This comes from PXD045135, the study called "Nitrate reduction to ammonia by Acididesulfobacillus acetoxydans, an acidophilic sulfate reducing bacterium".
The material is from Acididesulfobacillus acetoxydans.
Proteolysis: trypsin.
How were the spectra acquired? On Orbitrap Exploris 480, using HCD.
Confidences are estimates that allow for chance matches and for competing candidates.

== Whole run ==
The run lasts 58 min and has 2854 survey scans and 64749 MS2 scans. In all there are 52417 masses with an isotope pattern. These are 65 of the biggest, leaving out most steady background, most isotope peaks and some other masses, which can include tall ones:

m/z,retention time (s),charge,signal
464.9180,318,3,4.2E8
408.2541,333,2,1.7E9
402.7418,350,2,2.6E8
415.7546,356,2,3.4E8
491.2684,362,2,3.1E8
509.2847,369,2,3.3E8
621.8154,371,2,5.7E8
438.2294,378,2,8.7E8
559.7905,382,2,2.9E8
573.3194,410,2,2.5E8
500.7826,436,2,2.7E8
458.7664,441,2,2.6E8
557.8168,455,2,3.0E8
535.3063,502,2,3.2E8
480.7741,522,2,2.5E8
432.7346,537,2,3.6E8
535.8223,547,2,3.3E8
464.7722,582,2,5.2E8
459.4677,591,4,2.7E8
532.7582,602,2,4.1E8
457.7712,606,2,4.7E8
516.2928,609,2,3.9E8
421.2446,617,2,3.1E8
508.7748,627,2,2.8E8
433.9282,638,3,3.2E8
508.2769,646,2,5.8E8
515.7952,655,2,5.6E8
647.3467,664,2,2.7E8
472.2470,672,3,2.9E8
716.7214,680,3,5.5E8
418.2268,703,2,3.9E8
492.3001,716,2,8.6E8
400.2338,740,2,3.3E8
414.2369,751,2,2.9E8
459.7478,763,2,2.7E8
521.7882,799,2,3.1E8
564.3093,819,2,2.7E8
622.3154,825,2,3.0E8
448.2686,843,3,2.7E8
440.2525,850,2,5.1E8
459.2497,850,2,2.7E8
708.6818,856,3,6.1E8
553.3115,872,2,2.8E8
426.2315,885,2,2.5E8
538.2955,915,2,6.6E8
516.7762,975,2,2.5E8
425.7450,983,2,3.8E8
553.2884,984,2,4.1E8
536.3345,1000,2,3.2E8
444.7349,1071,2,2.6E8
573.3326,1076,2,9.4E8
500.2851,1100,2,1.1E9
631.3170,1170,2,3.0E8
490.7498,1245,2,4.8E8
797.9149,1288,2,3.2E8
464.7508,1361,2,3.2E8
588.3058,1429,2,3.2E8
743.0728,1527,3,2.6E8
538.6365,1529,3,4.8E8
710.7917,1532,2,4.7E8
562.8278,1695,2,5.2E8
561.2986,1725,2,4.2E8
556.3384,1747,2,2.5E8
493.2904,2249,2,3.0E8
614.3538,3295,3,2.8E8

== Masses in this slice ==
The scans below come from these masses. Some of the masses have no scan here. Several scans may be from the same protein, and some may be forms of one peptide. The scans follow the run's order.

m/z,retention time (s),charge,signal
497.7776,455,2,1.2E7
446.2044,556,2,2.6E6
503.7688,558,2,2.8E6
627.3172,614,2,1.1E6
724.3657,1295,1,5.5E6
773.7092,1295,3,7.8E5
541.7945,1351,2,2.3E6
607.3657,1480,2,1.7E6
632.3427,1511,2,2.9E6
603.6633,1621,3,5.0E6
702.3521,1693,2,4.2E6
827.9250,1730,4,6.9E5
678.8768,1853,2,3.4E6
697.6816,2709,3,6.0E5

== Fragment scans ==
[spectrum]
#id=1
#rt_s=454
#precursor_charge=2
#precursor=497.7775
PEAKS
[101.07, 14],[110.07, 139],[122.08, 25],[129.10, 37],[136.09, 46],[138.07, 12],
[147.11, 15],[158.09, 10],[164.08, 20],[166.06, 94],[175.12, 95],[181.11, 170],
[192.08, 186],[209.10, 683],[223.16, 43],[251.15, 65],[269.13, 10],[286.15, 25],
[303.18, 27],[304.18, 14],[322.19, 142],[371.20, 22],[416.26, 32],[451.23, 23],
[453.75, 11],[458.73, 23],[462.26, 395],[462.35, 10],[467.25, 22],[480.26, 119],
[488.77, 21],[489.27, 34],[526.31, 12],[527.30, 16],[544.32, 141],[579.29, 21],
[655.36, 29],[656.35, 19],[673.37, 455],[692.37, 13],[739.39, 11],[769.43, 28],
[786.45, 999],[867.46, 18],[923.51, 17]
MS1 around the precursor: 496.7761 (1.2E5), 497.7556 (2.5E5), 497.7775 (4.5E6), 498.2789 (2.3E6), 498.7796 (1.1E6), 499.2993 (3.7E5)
Proposed peptides:
- AHLEQLQR (almost certain)
Ion assignments:
| m/z | ion |
|---|---|
| 101.07 | Q immonium |
| 110.07 | H immonium |
| 158.09 | y(1)-NH3 |
| 175.12 | y(1) |
| 181.11 | a(2) |
| 209.10 | b(2) |
| 223.16 | internal HL-CO |
| 251.15 | internal HL |
| 286.15 | y(2)-NH3 |
| 303.18 | y(2) |
| 304.18 | b(3)-H2O |
| 322.19 | b(3) |
| 371.20 | internal LEQ |
| 416.26 | y(3) |
| 451.23 | b(4) |
| 453.75 | y(7)-NH3^2 |
| 462.26 | y(7)^2 |
| 488.77 | precursor-H2O^2 |
| 489.27 | precursor-NH3^2 |
| 526.31 | y(4)-H2O |
| 527.30 | y(4)-NH3 |
| 544.32 | y(4) |
| 579.29 | b(5) |
| 655.36 | y(5)-H2O |
| 673.37 | y(5) |
| 692.37 | b(6) |
| 769.43 | y(6)-NH3 |
| 786.45 | y(6) |
| 923.51 | y(7) |

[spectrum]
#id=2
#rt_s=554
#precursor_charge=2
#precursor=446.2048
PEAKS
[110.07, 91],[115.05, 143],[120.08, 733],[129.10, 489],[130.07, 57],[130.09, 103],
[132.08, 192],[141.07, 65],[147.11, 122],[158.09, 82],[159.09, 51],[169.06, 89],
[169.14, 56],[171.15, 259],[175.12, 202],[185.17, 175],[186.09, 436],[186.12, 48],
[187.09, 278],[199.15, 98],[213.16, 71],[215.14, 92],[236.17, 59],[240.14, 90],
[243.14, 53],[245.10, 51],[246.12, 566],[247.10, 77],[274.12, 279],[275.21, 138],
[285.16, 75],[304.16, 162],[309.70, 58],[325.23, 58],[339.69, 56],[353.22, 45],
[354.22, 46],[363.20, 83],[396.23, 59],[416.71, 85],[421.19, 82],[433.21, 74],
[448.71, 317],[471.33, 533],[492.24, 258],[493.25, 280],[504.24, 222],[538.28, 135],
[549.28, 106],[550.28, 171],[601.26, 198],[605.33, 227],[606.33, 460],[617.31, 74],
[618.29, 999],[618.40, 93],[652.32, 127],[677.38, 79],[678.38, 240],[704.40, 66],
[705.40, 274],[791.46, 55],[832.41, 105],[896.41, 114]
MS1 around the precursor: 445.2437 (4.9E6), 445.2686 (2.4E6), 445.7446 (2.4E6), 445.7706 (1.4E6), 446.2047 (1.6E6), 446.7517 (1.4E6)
Proposed peptides:
- SWNAEER (almost certain)
Ion assignments:
| m/z | ion |
|---|---|
| 158.09 | y(1)-NH3 |
| 159.09 | W immonium |
| 175.12 | y(1) |
| 246.12 | a(2) |
| 274.12 | b(2) |
| 304.16 | y(2) |
| 433.21 | y(3) |
| 504.24 | y(4) |
| 601.26 | y(5)-NH3 |
| 618.29 | y(5) |

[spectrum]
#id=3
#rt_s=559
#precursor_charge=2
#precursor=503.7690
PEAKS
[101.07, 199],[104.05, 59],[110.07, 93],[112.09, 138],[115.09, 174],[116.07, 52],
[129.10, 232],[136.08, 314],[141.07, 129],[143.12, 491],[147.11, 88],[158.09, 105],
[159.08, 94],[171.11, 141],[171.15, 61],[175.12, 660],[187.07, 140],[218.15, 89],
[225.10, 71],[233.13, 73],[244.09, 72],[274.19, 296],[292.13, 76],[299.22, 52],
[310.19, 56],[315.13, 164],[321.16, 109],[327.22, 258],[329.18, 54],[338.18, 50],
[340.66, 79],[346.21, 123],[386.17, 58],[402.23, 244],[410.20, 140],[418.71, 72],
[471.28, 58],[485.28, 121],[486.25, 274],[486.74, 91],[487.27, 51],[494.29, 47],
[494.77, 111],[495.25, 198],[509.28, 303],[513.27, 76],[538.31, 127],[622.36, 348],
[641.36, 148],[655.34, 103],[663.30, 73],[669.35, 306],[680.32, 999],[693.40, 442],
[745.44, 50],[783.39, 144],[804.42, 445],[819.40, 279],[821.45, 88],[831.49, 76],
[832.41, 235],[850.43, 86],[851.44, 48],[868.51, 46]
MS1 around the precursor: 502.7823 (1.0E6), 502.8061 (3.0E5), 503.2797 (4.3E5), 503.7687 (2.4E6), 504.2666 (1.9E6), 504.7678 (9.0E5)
Proposed peptides:
- GIRPNMYR (almost certain)
Ion assignments:
| m/z | ion |
|---|---|
| 104.05 | M immonium |
| 112.09 | R-NH3 immonium |
| 136.08 | Y immonium |
| 143.12 | a(2) |
| 158.09 | y(1)-NH3 |
| 171.11 | b(2) |
| 175.12 | y(1) |
| 299.22 | a(3) |
| 310.19 | b(3)-NH3 |
| 321.16 | y(2)-NH3 |
| 327.22 | b(3) |
| 338.18 | y(2) |
| 340.66 | y(5)^2 |
| 410.20 | y(6)-NH3^2 |
| 418.71 | y(6)^2 |
| 495.25 | precursor-NH3^2 |
| 538.31 | b(5) |
| 641.36 | a(6) |
| 663.30 | y(5)-NH3 |
| 669.35 | b(6) |
| 680.32 | y(5) |
| 804.42 | a(7) |
| 819.40 | y(6)-NH3 |
| 832.41 | b(7) |
Probable co-eluting peptide: ADQALYQAK/2 at m/z 504.26, with y(1) 147.11, b(2) 187.07, y(2) 218.15, b(3) 315.13, y(3) 346.21, b(4) 386.17, y(4) 509.28, y(5) 622.36, y(6) 693.40

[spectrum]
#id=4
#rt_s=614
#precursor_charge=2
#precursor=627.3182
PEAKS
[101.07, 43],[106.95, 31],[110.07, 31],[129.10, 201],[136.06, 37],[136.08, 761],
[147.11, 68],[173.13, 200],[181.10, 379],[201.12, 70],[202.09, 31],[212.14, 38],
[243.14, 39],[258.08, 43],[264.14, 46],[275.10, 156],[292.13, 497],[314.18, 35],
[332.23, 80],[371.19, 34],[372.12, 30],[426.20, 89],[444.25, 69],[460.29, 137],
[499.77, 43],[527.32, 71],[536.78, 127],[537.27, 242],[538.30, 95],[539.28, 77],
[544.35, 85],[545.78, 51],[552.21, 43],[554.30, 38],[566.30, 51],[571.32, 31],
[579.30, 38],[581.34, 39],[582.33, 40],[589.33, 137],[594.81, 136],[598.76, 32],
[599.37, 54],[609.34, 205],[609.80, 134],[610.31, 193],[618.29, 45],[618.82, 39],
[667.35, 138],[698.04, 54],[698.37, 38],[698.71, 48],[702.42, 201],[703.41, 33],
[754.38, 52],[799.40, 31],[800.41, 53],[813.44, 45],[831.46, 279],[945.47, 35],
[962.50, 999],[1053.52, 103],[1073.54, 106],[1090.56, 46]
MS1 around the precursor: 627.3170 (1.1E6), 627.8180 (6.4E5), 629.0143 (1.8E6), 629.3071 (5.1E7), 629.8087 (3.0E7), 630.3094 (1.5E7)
Proposed peptides:
- YQMEIEQGKK (almost certain)
Ion assignments:
| m/z | ion |
|---|---|
| 101.07 | Q immonium |
| 129.10 | y(1)-H2O |
| 136.08 | Y immonium |
| 147.11 | y(1) |
| 243.14 | internal EI |
| 264.14 | a(2) |
| 275.10 | b(2)-NH3 |
| 292.13 | b(2) |
| 314.18 | internal QGK |
| 332.23 | y(3) |
| 371.19 | internal IEQ |
| 460.29 | y(4) |
| 536.78 | y(9)-H2O^2 |
| 537.27 | y(9)-NH3^2 |
| 545.78 | y(9)^2 |
| 552.21 | b(4) |
| 571.32 | y(5)-H2O |
| 589.33 | y(5) |
| 702.42 | y(6) |
| 813.44 | y(7)-H2O |
| 831.46 | y(7) |
| 945.47 | y(8)-NH3 |
| 962.50 | y(8) |
| 1073.54 | y(9)-NH3 |
| 1090.56 | y(9) |

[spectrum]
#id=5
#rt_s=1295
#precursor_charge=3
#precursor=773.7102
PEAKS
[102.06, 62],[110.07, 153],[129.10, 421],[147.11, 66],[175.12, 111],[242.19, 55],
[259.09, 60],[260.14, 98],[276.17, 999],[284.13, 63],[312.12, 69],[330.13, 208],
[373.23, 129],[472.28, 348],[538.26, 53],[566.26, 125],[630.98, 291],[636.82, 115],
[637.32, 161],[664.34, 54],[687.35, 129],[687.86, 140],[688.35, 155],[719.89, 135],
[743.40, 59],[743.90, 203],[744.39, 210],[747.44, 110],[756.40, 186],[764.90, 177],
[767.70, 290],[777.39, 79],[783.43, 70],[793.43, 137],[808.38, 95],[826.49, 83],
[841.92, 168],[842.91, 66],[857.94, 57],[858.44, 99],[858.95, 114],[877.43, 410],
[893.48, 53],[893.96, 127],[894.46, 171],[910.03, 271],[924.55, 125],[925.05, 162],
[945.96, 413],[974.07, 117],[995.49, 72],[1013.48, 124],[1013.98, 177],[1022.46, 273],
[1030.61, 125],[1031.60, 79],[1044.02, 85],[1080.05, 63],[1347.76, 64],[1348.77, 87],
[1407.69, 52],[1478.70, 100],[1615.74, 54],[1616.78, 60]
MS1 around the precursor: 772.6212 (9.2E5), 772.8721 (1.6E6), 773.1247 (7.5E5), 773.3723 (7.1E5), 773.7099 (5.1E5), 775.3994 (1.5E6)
Proposed peptides:
- EEAVHAEDLGQYYRVPADTR (highly likely)
Ion assignments:
| m/z | ion |
|---|---|
| 102.06 | a(1) |
| 110.07 | H immonium |
| 175.12 | y(1) |
| 259.09 | b(2) |
| 276.17 | y(2) |
| 284.13 | internal PAD |
| 312.12 | b(3)-H2O |
| 330.13 | b(3) |
| 538.26 | a(5) |
| 566.26 | b(5) |
| 719.89 | y(12)^2 |
| 767.70 | precursor-H2O^3 |
| 777.39 | y(13)^2 |
| 841.92 | y(14)^2 |
| 877.43 | y(15)^2 |
| 945.96 | y(16)^2 |
| 995.49 | y(17)^2 |
| 1013.48 | b(18)-H2O^2 |
| 1013.98 | b(18)-NH3^2 |
| 1022.46 | b(18)^2 |
Probable co-eluting peptide: MKIKPLDDRVLVKPVDPVEK/3 at m/z 773.79, with y(1) 147.11, b(2) 260.14, b(3) 373.23, y(4) 472.28, y(7) 783.43, b(7) 826.49

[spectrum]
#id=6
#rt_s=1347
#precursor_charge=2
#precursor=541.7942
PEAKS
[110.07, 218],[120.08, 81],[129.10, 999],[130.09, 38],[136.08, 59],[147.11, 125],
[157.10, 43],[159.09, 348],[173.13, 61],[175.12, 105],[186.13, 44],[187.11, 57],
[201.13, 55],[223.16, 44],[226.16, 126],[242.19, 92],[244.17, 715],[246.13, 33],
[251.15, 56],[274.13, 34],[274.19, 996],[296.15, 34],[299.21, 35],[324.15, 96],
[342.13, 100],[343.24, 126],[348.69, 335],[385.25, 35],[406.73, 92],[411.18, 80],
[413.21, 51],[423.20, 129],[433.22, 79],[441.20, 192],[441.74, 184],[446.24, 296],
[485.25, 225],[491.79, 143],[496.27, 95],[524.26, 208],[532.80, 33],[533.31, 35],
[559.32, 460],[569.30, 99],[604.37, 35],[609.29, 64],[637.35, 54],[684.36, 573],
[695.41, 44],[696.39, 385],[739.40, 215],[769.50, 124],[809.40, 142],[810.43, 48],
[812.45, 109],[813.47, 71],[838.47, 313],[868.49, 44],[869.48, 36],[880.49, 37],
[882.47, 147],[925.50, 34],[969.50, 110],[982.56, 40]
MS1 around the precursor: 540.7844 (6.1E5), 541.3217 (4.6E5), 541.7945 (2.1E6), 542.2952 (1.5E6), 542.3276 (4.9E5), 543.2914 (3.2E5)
Proposed peptides:
- ISWHIGDVR (almost certain)
Ion assignments:
| m/z | ion |
|---|---|
| 110.07 | H immonium |
| 159.09 | W immonium |
| 173.13 | a(2) |
| 175.12 | y(1) |
| 201.13 | b(2) |
| 223.16 | internal HI-CO |
| 251.15 | internal HI |
| 274.19 | y(2) |
| 296.15 | internal WH-CO |
| 324.15 | internal WH |
| 348.69 | y(6)^2 |
| 411.18 | internal SWH |
| 423.20 | internal HIGD |
| 433.22 | y(7)-NH3^2 |
| 441.74 | y(7)^2 |
| 446.24 | y(4) |
| 485.25 | y(8)^2 |
| 496.27 | a(4) |
| 524.26 | b(4) |
| 559.32 | y(5) |
| 637.35 | b(5) |
| 696.39 | y(6) |
| 809.40 | b(7) |
| 882.47 | y(7) |
| 969.50 | y(8) |

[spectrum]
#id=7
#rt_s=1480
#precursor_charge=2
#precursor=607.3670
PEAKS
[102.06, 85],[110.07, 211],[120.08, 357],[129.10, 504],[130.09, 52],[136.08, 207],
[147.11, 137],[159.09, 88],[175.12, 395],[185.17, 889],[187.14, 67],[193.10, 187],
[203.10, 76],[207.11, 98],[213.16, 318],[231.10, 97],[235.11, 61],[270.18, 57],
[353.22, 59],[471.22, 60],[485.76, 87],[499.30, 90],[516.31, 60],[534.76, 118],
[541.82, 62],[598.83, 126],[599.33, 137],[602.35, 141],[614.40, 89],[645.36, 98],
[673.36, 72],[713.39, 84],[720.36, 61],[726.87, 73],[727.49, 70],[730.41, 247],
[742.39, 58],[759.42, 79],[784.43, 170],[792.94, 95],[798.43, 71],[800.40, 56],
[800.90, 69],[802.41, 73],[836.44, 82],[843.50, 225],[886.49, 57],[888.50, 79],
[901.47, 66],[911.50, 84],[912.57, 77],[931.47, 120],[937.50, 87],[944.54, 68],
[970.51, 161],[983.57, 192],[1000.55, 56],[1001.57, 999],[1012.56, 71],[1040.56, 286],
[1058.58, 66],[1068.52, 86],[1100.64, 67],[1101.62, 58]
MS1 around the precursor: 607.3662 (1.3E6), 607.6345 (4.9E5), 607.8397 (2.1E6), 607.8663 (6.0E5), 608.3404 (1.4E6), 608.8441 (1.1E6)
Proposed peptides:
- LVGTIQNDILK (almost certain)
Ion assignments:
| m/z | ion |
|---|---|
| 129.10 | y(1)-H2O |
| 130.09 | y(1)-NH3 |
| 147.11 | y(1) |
| 185.17 | a(2) |
| 213.16 | b(2) |
| 270.18 | b(3) |
| 353.22 | b(4)-H2O |
| 471.22 | internal IQND |
| 541.82 | y(10)-H2O^2 |
| 602.35 | y(5) |
| 713.39 | y(6)-NH3 |
| 730.41 | y(6) |
| 843.50 | y(7) |
| 937.50 | b(9)-NH3 |
| 1001.57 | y(9) |
| 1100.64 | y(10) |

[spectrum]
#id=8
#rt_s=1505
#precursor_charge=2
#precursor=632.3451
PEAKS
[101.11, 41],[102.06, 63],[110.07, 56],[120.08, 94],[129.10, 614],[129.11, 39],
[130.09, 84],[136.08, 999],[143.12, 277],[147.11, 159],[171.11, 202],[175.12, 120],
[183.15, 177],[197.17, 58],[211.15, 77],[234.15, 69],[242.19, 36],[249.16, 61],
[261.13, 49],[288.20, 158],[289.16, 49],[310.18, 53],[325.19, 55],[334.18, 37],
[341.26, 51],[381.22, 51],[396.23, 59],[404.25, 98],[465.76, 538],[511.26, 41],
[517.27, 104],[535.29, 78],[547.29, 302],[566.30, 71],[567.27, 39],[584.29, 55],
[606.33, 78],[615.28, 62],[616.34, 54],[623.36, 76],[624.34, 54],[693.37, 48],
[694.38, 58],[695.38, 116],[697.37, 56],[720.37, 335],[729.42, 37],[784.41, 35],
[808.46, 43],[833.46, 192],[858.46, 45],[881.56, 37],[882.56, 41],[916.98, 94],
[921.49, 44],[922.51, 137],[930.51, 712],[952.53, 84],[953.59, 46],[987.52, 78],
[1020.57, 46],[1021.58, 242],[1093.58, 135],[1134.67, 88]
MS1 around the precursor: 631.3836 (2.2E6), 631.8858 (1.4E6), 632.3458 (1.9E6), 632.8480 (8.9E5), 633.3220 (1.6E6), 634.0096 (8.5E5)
Proposed peptides:
- AVYPINAMGISK (almost certain)
Ion assignments:
| m/z | ion |
|---|---|
| 101.11 | K immonium |
| 129.10 | y(1)-H2O |
| 130.09 | y(1)-NH3 |
| 136.08 | Y immonium |
| 143.12 | a(2) |
| 147.11 | y(1) |
| 171.11 | b(2) |
| 183.15 | internal PI-CO |
| 211.15 | internal PI |
| 234.15 | y(2) |
| 261.13 | internal YP |
| 325.19 | internal PIN |
| 334.18 | b(3) |
| 396.23 | internal PINA |
| 404.25 | y(4) |
| 465.76 | y(9)^2 |
| 535.29 | y(5) |
| 547.29 | y(10)^2 |
| 584.29 | internal PINAMG |
| 606.33 | y(6) |
| 720.37 | y(7) |
| 833.46 | y(8) |
| 930.51 | y(9) |
| 1093.58 | y(10) |
Probable co-eluting peptide: KLVNIAIEAYK/2 at m/z 631.38, with b(2) 242.19, y(2) 310.18, b(3) 341.26, y(3) 381.22, y(6) 694.38, y(9) 1020.57

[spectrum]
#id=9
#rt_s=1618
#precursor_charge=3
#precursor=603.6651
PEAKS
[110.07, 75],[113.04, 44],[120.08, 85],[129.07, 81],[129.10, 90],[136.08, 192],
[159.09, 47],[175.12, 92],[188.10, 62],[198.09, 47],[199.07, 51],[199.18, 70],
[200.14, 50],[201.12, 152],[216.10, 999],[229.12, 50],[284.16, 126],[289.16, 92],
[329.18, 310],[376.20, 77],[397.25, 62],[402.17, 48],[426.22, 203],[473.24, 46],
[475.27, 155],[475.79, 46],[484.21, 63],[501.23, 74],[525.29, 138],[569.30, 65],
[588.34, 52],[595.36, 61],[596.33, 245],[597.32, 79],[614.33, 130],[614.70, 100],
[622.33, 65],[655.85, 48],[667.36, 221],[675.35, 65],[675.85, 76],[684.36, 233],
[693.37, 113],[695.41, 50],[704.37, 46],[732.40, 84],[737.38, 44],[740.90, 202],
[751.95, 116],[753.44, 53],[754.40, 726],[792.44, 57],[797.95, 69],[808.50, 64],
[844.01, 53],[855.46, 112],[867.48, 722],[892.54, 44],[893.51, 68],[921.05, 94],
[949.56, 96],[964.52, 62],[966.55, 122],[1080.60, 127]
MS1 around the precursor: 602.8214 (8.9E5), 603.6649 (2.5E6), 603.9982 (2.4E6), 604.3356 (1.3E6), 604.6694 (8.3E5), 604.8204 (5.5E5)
Proposed peptides:
- TNILGTENVLSAAVHNR (almost certain)
Ion assignments:
| m/z | ion |
|---|---|
| 110.07 | H immonium |
| 175.12 | y(1) |
| 188.10 | a(2) |
| 198.09 | b(2)-H2O |
| 199.07 | b(2)-NH3 |
| 201.12 | internal LS |
| 216.10 | b(2) |
| 289.16 | y(2) |
| 329.18 | b(3) |
| 402.17 | internal GTEN |
| 426.22 | y(3) |
| 525.29 | y(4) |
| 596.33 | y(5) |
| 655.85 | y(12)^2 |
| 667.36 | y(6) |
| 675.35 | y(13)-H2O^2 |
| 675.85 | y(13)-H2O^2 13C |
| 684.36 | y(13)^2 |
| 737.38 | y(7)-NH3 |
| 740.90 | y(14)^2 |
| 754.40 | y(7) |
| 867.48 | y(8) |
| 966.55 | y(9) |
| 1080.60 | y(10) |
Probable co-eluting peptide: GWATVAAFQTR/2 at m/z 604.32, with y(5) 622.33, y(6) 693.37, y(7) 792.44, y(9) 964.52

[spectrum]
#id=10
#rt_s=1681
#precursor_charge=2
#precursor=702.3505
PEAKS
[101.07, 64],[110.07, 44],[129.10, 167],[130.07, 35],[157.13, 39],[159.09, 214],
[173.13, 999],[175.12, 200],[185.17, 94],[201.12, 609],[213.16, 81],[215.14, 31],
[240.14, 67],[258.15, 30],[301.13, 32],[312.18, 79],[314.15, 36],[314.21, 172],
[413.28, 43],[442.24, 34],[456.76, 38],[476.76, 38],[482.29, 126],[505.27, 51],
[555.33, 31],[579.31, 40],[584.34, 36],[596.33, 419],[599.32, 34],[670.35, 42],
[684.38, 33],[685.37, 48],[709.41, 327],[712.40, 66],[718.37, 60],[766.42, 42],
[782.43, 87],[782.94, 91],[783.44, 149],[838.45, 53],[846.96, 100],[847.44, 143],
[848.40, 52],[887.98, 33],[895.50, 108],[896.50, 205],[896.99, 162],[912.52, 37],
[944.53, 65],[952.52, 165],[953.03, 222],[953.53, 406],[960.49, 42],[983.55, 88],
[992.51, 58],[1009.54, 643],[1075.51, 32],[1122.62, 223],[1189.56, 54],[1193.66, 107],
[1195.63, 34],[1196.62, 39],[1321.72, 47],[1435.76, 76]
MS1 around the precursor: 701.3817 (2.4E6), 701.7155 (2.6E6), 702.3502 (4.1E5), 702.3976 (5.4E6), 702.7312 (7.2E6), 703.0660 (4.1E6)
Proposed peptides:
- LTNDLEEEVWR (highly likely)
Ion assignments:
| m/z | ion |
|---|---|
| 159.09 | W immonium |
| 175.12 | y(1) |
| 215.14 | b(2) |
| 718.37 | y(5) |
| 960.49 | y(7) |
| 1075.51 | y(8) |
| 1189.56 | y(9) |
Probable co-eluting peptide: TVLVEKNQALGGWLNGLHR/3 at m/z 702.40, with b(2) 201.12, y(2) 312.18, b(3) 314.21, b(4) 413.28, y(4) 482.29, y(5) 596.33, y(6) 709.41, y(7) 895.50, b(8) 912.52, y(8) 952.52, y(9) 1009.54, y(10) 1122.62, y(11) 1193.66, y(12) 1321.72, y(13) 1435.76

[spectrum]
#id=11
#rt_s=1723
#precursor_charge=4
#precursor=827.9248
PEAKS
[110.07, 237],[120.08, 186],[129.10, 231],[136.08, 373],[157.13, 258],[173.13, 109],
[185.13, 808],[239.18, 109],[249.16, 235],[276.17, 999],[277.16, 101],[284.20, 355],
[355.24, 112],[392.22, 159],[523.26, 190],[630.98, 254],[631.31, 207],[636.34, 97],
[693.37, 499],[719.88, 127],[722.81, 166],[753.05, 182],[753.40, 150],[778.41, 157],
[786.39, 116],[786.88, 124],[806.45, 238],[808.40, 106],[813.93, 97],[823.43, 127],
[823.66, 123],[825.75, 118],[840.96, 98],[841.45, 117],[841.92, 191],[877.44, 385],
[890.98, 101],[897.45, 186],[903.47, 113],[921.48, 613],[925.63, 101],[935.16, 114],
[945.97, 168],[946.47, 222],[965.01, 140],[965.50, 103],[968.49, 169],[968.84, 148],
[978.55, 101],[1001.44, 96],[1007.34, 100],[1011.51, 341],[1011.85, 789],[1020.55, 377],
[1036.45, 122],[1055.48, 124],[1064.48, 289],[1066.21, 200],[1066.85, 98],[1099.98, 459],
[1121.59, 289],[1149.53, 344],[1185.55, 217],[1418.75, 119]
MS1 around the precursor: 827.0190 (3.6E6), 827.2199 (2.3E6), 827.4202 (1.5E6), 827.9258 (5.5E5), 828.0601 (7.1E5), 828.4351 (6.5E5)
Against scan 5, the neutral mass is about 989.56 Da heavier. Shared peaks include that scan's y(2), y(12)^2, y(14)^2, y(15)^2 and y(16)^2.
Proposed peptides:
- LYETLLTREEAVHAEDLGQYYRVPADTR (highly likely)
Ion assignments:
| m/z | ion |
|---|---|
| 110.07 | H immonium |
| 136.08 | Y immonium |
| 249.16 | a(2) |
| 276.17 | y(2) |
| 630.98 | y(16)^3 |
| 719.88 | y(12)^2 |
| 778.41 | b(13)^2 |
| 813.93 | b(14)^2 |
| 823.43 | precursor-H2O^4 |
| 823.66 | precursor-NH3^4 |
| 825.75 | y(21)^3 |
| 841.92 | y(14)^2 |
| 877.44 | y(15)^2 |
| 945.97 | y(16)^2 |
| 946.47 | y(16)^2 13C |
| 968.49 | y(25)^3 |
| 1011.51 | y(26)^3 |
| 1011.85 | b(26)^3 |
| 1418.75 | b(12) |

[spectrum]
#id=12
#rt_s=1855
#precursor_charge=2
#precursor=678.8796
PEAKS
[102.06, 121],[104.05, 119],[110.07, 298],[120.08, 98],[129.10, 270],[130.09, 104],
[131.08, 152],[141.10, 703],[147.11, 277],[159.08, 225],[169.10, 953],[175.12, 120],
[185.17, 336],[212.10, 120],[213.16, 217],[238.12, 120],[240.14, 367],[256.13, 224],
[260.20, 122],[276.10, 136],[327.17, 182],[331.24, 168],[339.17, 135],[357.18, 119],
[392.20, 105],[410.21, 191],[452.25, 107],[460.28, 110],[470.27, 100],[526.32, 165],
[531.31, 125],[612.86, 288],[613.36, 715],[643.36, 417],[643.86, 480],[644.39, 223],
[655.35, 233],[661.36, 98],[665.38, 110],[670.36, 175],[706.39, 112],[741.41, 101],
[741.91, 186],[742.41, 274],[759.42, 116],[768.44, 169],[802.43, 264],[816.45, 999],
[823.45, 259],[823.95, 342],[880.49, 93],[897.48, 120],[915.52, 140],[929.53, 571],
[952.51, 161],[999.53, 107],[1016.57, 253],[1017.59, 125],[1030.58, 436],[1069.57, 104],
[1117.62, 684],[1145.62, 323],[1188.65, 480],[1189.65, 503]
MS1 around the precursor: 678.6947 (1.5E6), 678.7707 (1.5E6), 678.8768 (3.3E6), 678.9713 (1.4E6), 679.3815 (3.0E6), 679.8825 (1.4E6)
Proposed peptides:
- APASTIGDLAEALK (almost certain)
Ion assignments:
| m/z | ion |
|---|---|
| 102.06 | E immonium |
| 129.10 | y(1)-H2O |
| 130.09 | y(1)-NH3 |
| 131.08 | internal AS-CO |
| 141.10 | a(2) |
| 147.11 | y(1) |
| 159.08 | internal AS |
| 169.10 | b(2) |
| 238.12 | internal PAS-H2O |
| 240.14 | b(3) |
| 256.13 | internal PAS |
| 260.20 | y(2) |
| 327.17 | b(4) |
| 331.24 | y(3) |
| 357.18 | internal PAST |
| 410.21 | b(5)-H2O |
| 460.28 | y(4) |
| 470.27 | internal PASTI |
| 531.31 | y(5) |
| 643.36 | y(13)^2 |
| 643.86 | y(13)^2 13C |
| 670.36 | precursor-NH3^2 |
| 741.41 | y(7)-H2O |
| 816.45 | y(8) |
| 897.48 | b(10) |
| 929.53 | y(9) |
| 1030.58 | y(10) |
| 1117.62 | y(11) |
| 1188.65 | y(12) |
| 1189.65 | y(12) 13C |
Probable co-eluting peptide: VLETIEQELGVK/2 at m/z 679.39, with b(2) 213.16, y(7) 802.43, y(8) 915.52, y(9) 1016.57, y(10) 1145.62

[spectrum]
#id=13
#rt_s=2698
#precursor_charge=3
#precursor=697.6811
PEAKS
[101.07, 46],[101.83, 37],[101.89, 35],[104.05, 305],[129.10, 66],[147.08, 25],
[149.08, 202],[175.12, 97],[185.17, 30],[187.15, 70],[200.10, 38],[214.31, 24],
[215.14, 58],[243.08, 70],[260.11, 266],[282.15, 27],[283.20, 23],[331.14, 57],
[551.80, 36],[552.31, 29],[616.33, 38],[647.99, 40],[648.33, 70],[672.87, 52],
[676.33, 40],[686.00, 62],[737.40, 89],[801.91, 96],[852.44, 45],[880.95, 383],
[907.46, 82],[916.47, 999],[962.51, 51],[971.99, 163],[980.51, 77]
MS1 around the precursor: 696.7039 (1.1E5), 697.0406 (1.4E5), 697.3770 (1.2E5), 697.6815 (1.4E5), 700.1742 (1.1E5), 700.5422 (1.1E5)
Proposed peptides:
- MQAGTEEIEEMIGRLVER (almost certain)
Ion assignments:
| m/z | ion |
|---|---|
| 101.07 | Q immonium |
| 104.05 | M immonium |
| 175.12 | y(1) |
| 200.10 | internal QA |
| 243.08 | b(2)-NH3 |
| 260.11 | b(2) |
| 331.14 | b(3) |
| 551.80 | y(9)^2 |
| 616.33 | y(10)^2 |
| 672.87 | y(11)^2 |
| 737.40 | y(12)^2 |
| 801.91 | y(13)^2 |
| 852.44 | y(14)^2 |
| 880.95 | y(15)^2 |
| 907.46 | y(16)-H2O^2 |
| 916.47 | y(16)^2 |
| 971.99 | y(17)-NH3^2 |
| 980.51 | y(17)^2 |

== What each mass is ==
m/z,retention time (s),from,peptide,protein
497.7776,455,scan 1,AHLEQLQR,Methylmalonyl-CoA mutase (A0A8S0W3L3)
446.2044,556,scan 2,SWNAEER,DnaD-like protein (A0A8S0WPD7)
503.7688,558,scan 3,GIRPNMYR,Methylmalonyl-CoA mutase (A0A8S0W3L3)
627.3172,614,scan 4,YQMEIEQGKK,Methylmalonyl-CoA mutase (A0A8S0W3L3)
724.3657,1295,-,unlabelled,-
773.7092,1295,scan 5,EEAVHAEDLGQYYRVPADTR,UDP-glucose 4-epimerase (A0A8S0VYL3)
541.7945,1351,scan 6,ISWHIGDVR,UDP-glucose 4-epimerase (A0A8S0VYL3)
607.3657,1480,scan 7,LVGTIQNDILK,Methylmalonyl-CoA mutase (A0A8S0W3L3)
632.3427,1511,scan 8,AVYPINAMGISK,UDP-glucose 4-epimerase (A0A8S0VYL3)
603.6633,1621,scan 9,TNILGTENVLSAAVHNR,UDP-glucose 4-epimerase (A0A8S0VYL3)
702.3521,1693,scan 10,LTNDLEEEVWR,Methylmalonyl-CoA mutase (A0A8S0W3L3)
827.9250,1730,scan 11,LYETLLTREEAVHAEDLGQYYRVPADTR,UDP-glucose 4-epimerase (A0A8S0VYL3)
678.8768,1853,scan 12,APASTIGDLAEALK,UDP-glucose 4-epimerase (A0A8S0VYL3)
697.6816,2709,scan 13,MQAGTEEIEEMIGRLVER,DnaD-like protein (A0A8S0WPD7)

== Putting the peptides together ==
- Scans 1, 3, 4, 7 and 10: 5 peptides of Methylmalonyl-CoA mutase (DEACI_2477, A0A8S0W3L3). These scans cover residues 69-76, 188-198, 409-419, 450-459 and 506-513 of its 557 residues.
- Scans 2 and 13: 2 peptides of DnaD-like protein (DEACI_2524, A0A8S0WPD7). These scans cover residues 65-82 and 90-96 of its 259 residues.
- Scans 5, 6, 8, 9, 11 and 12: 6 peptides of UDP-glucose 4-epimerase (DEACI_2085, A0A8S0VYL3). These scans cover residues 54-62, 99-115, 127-138, 226-239 and 259-286 of its 337 residues.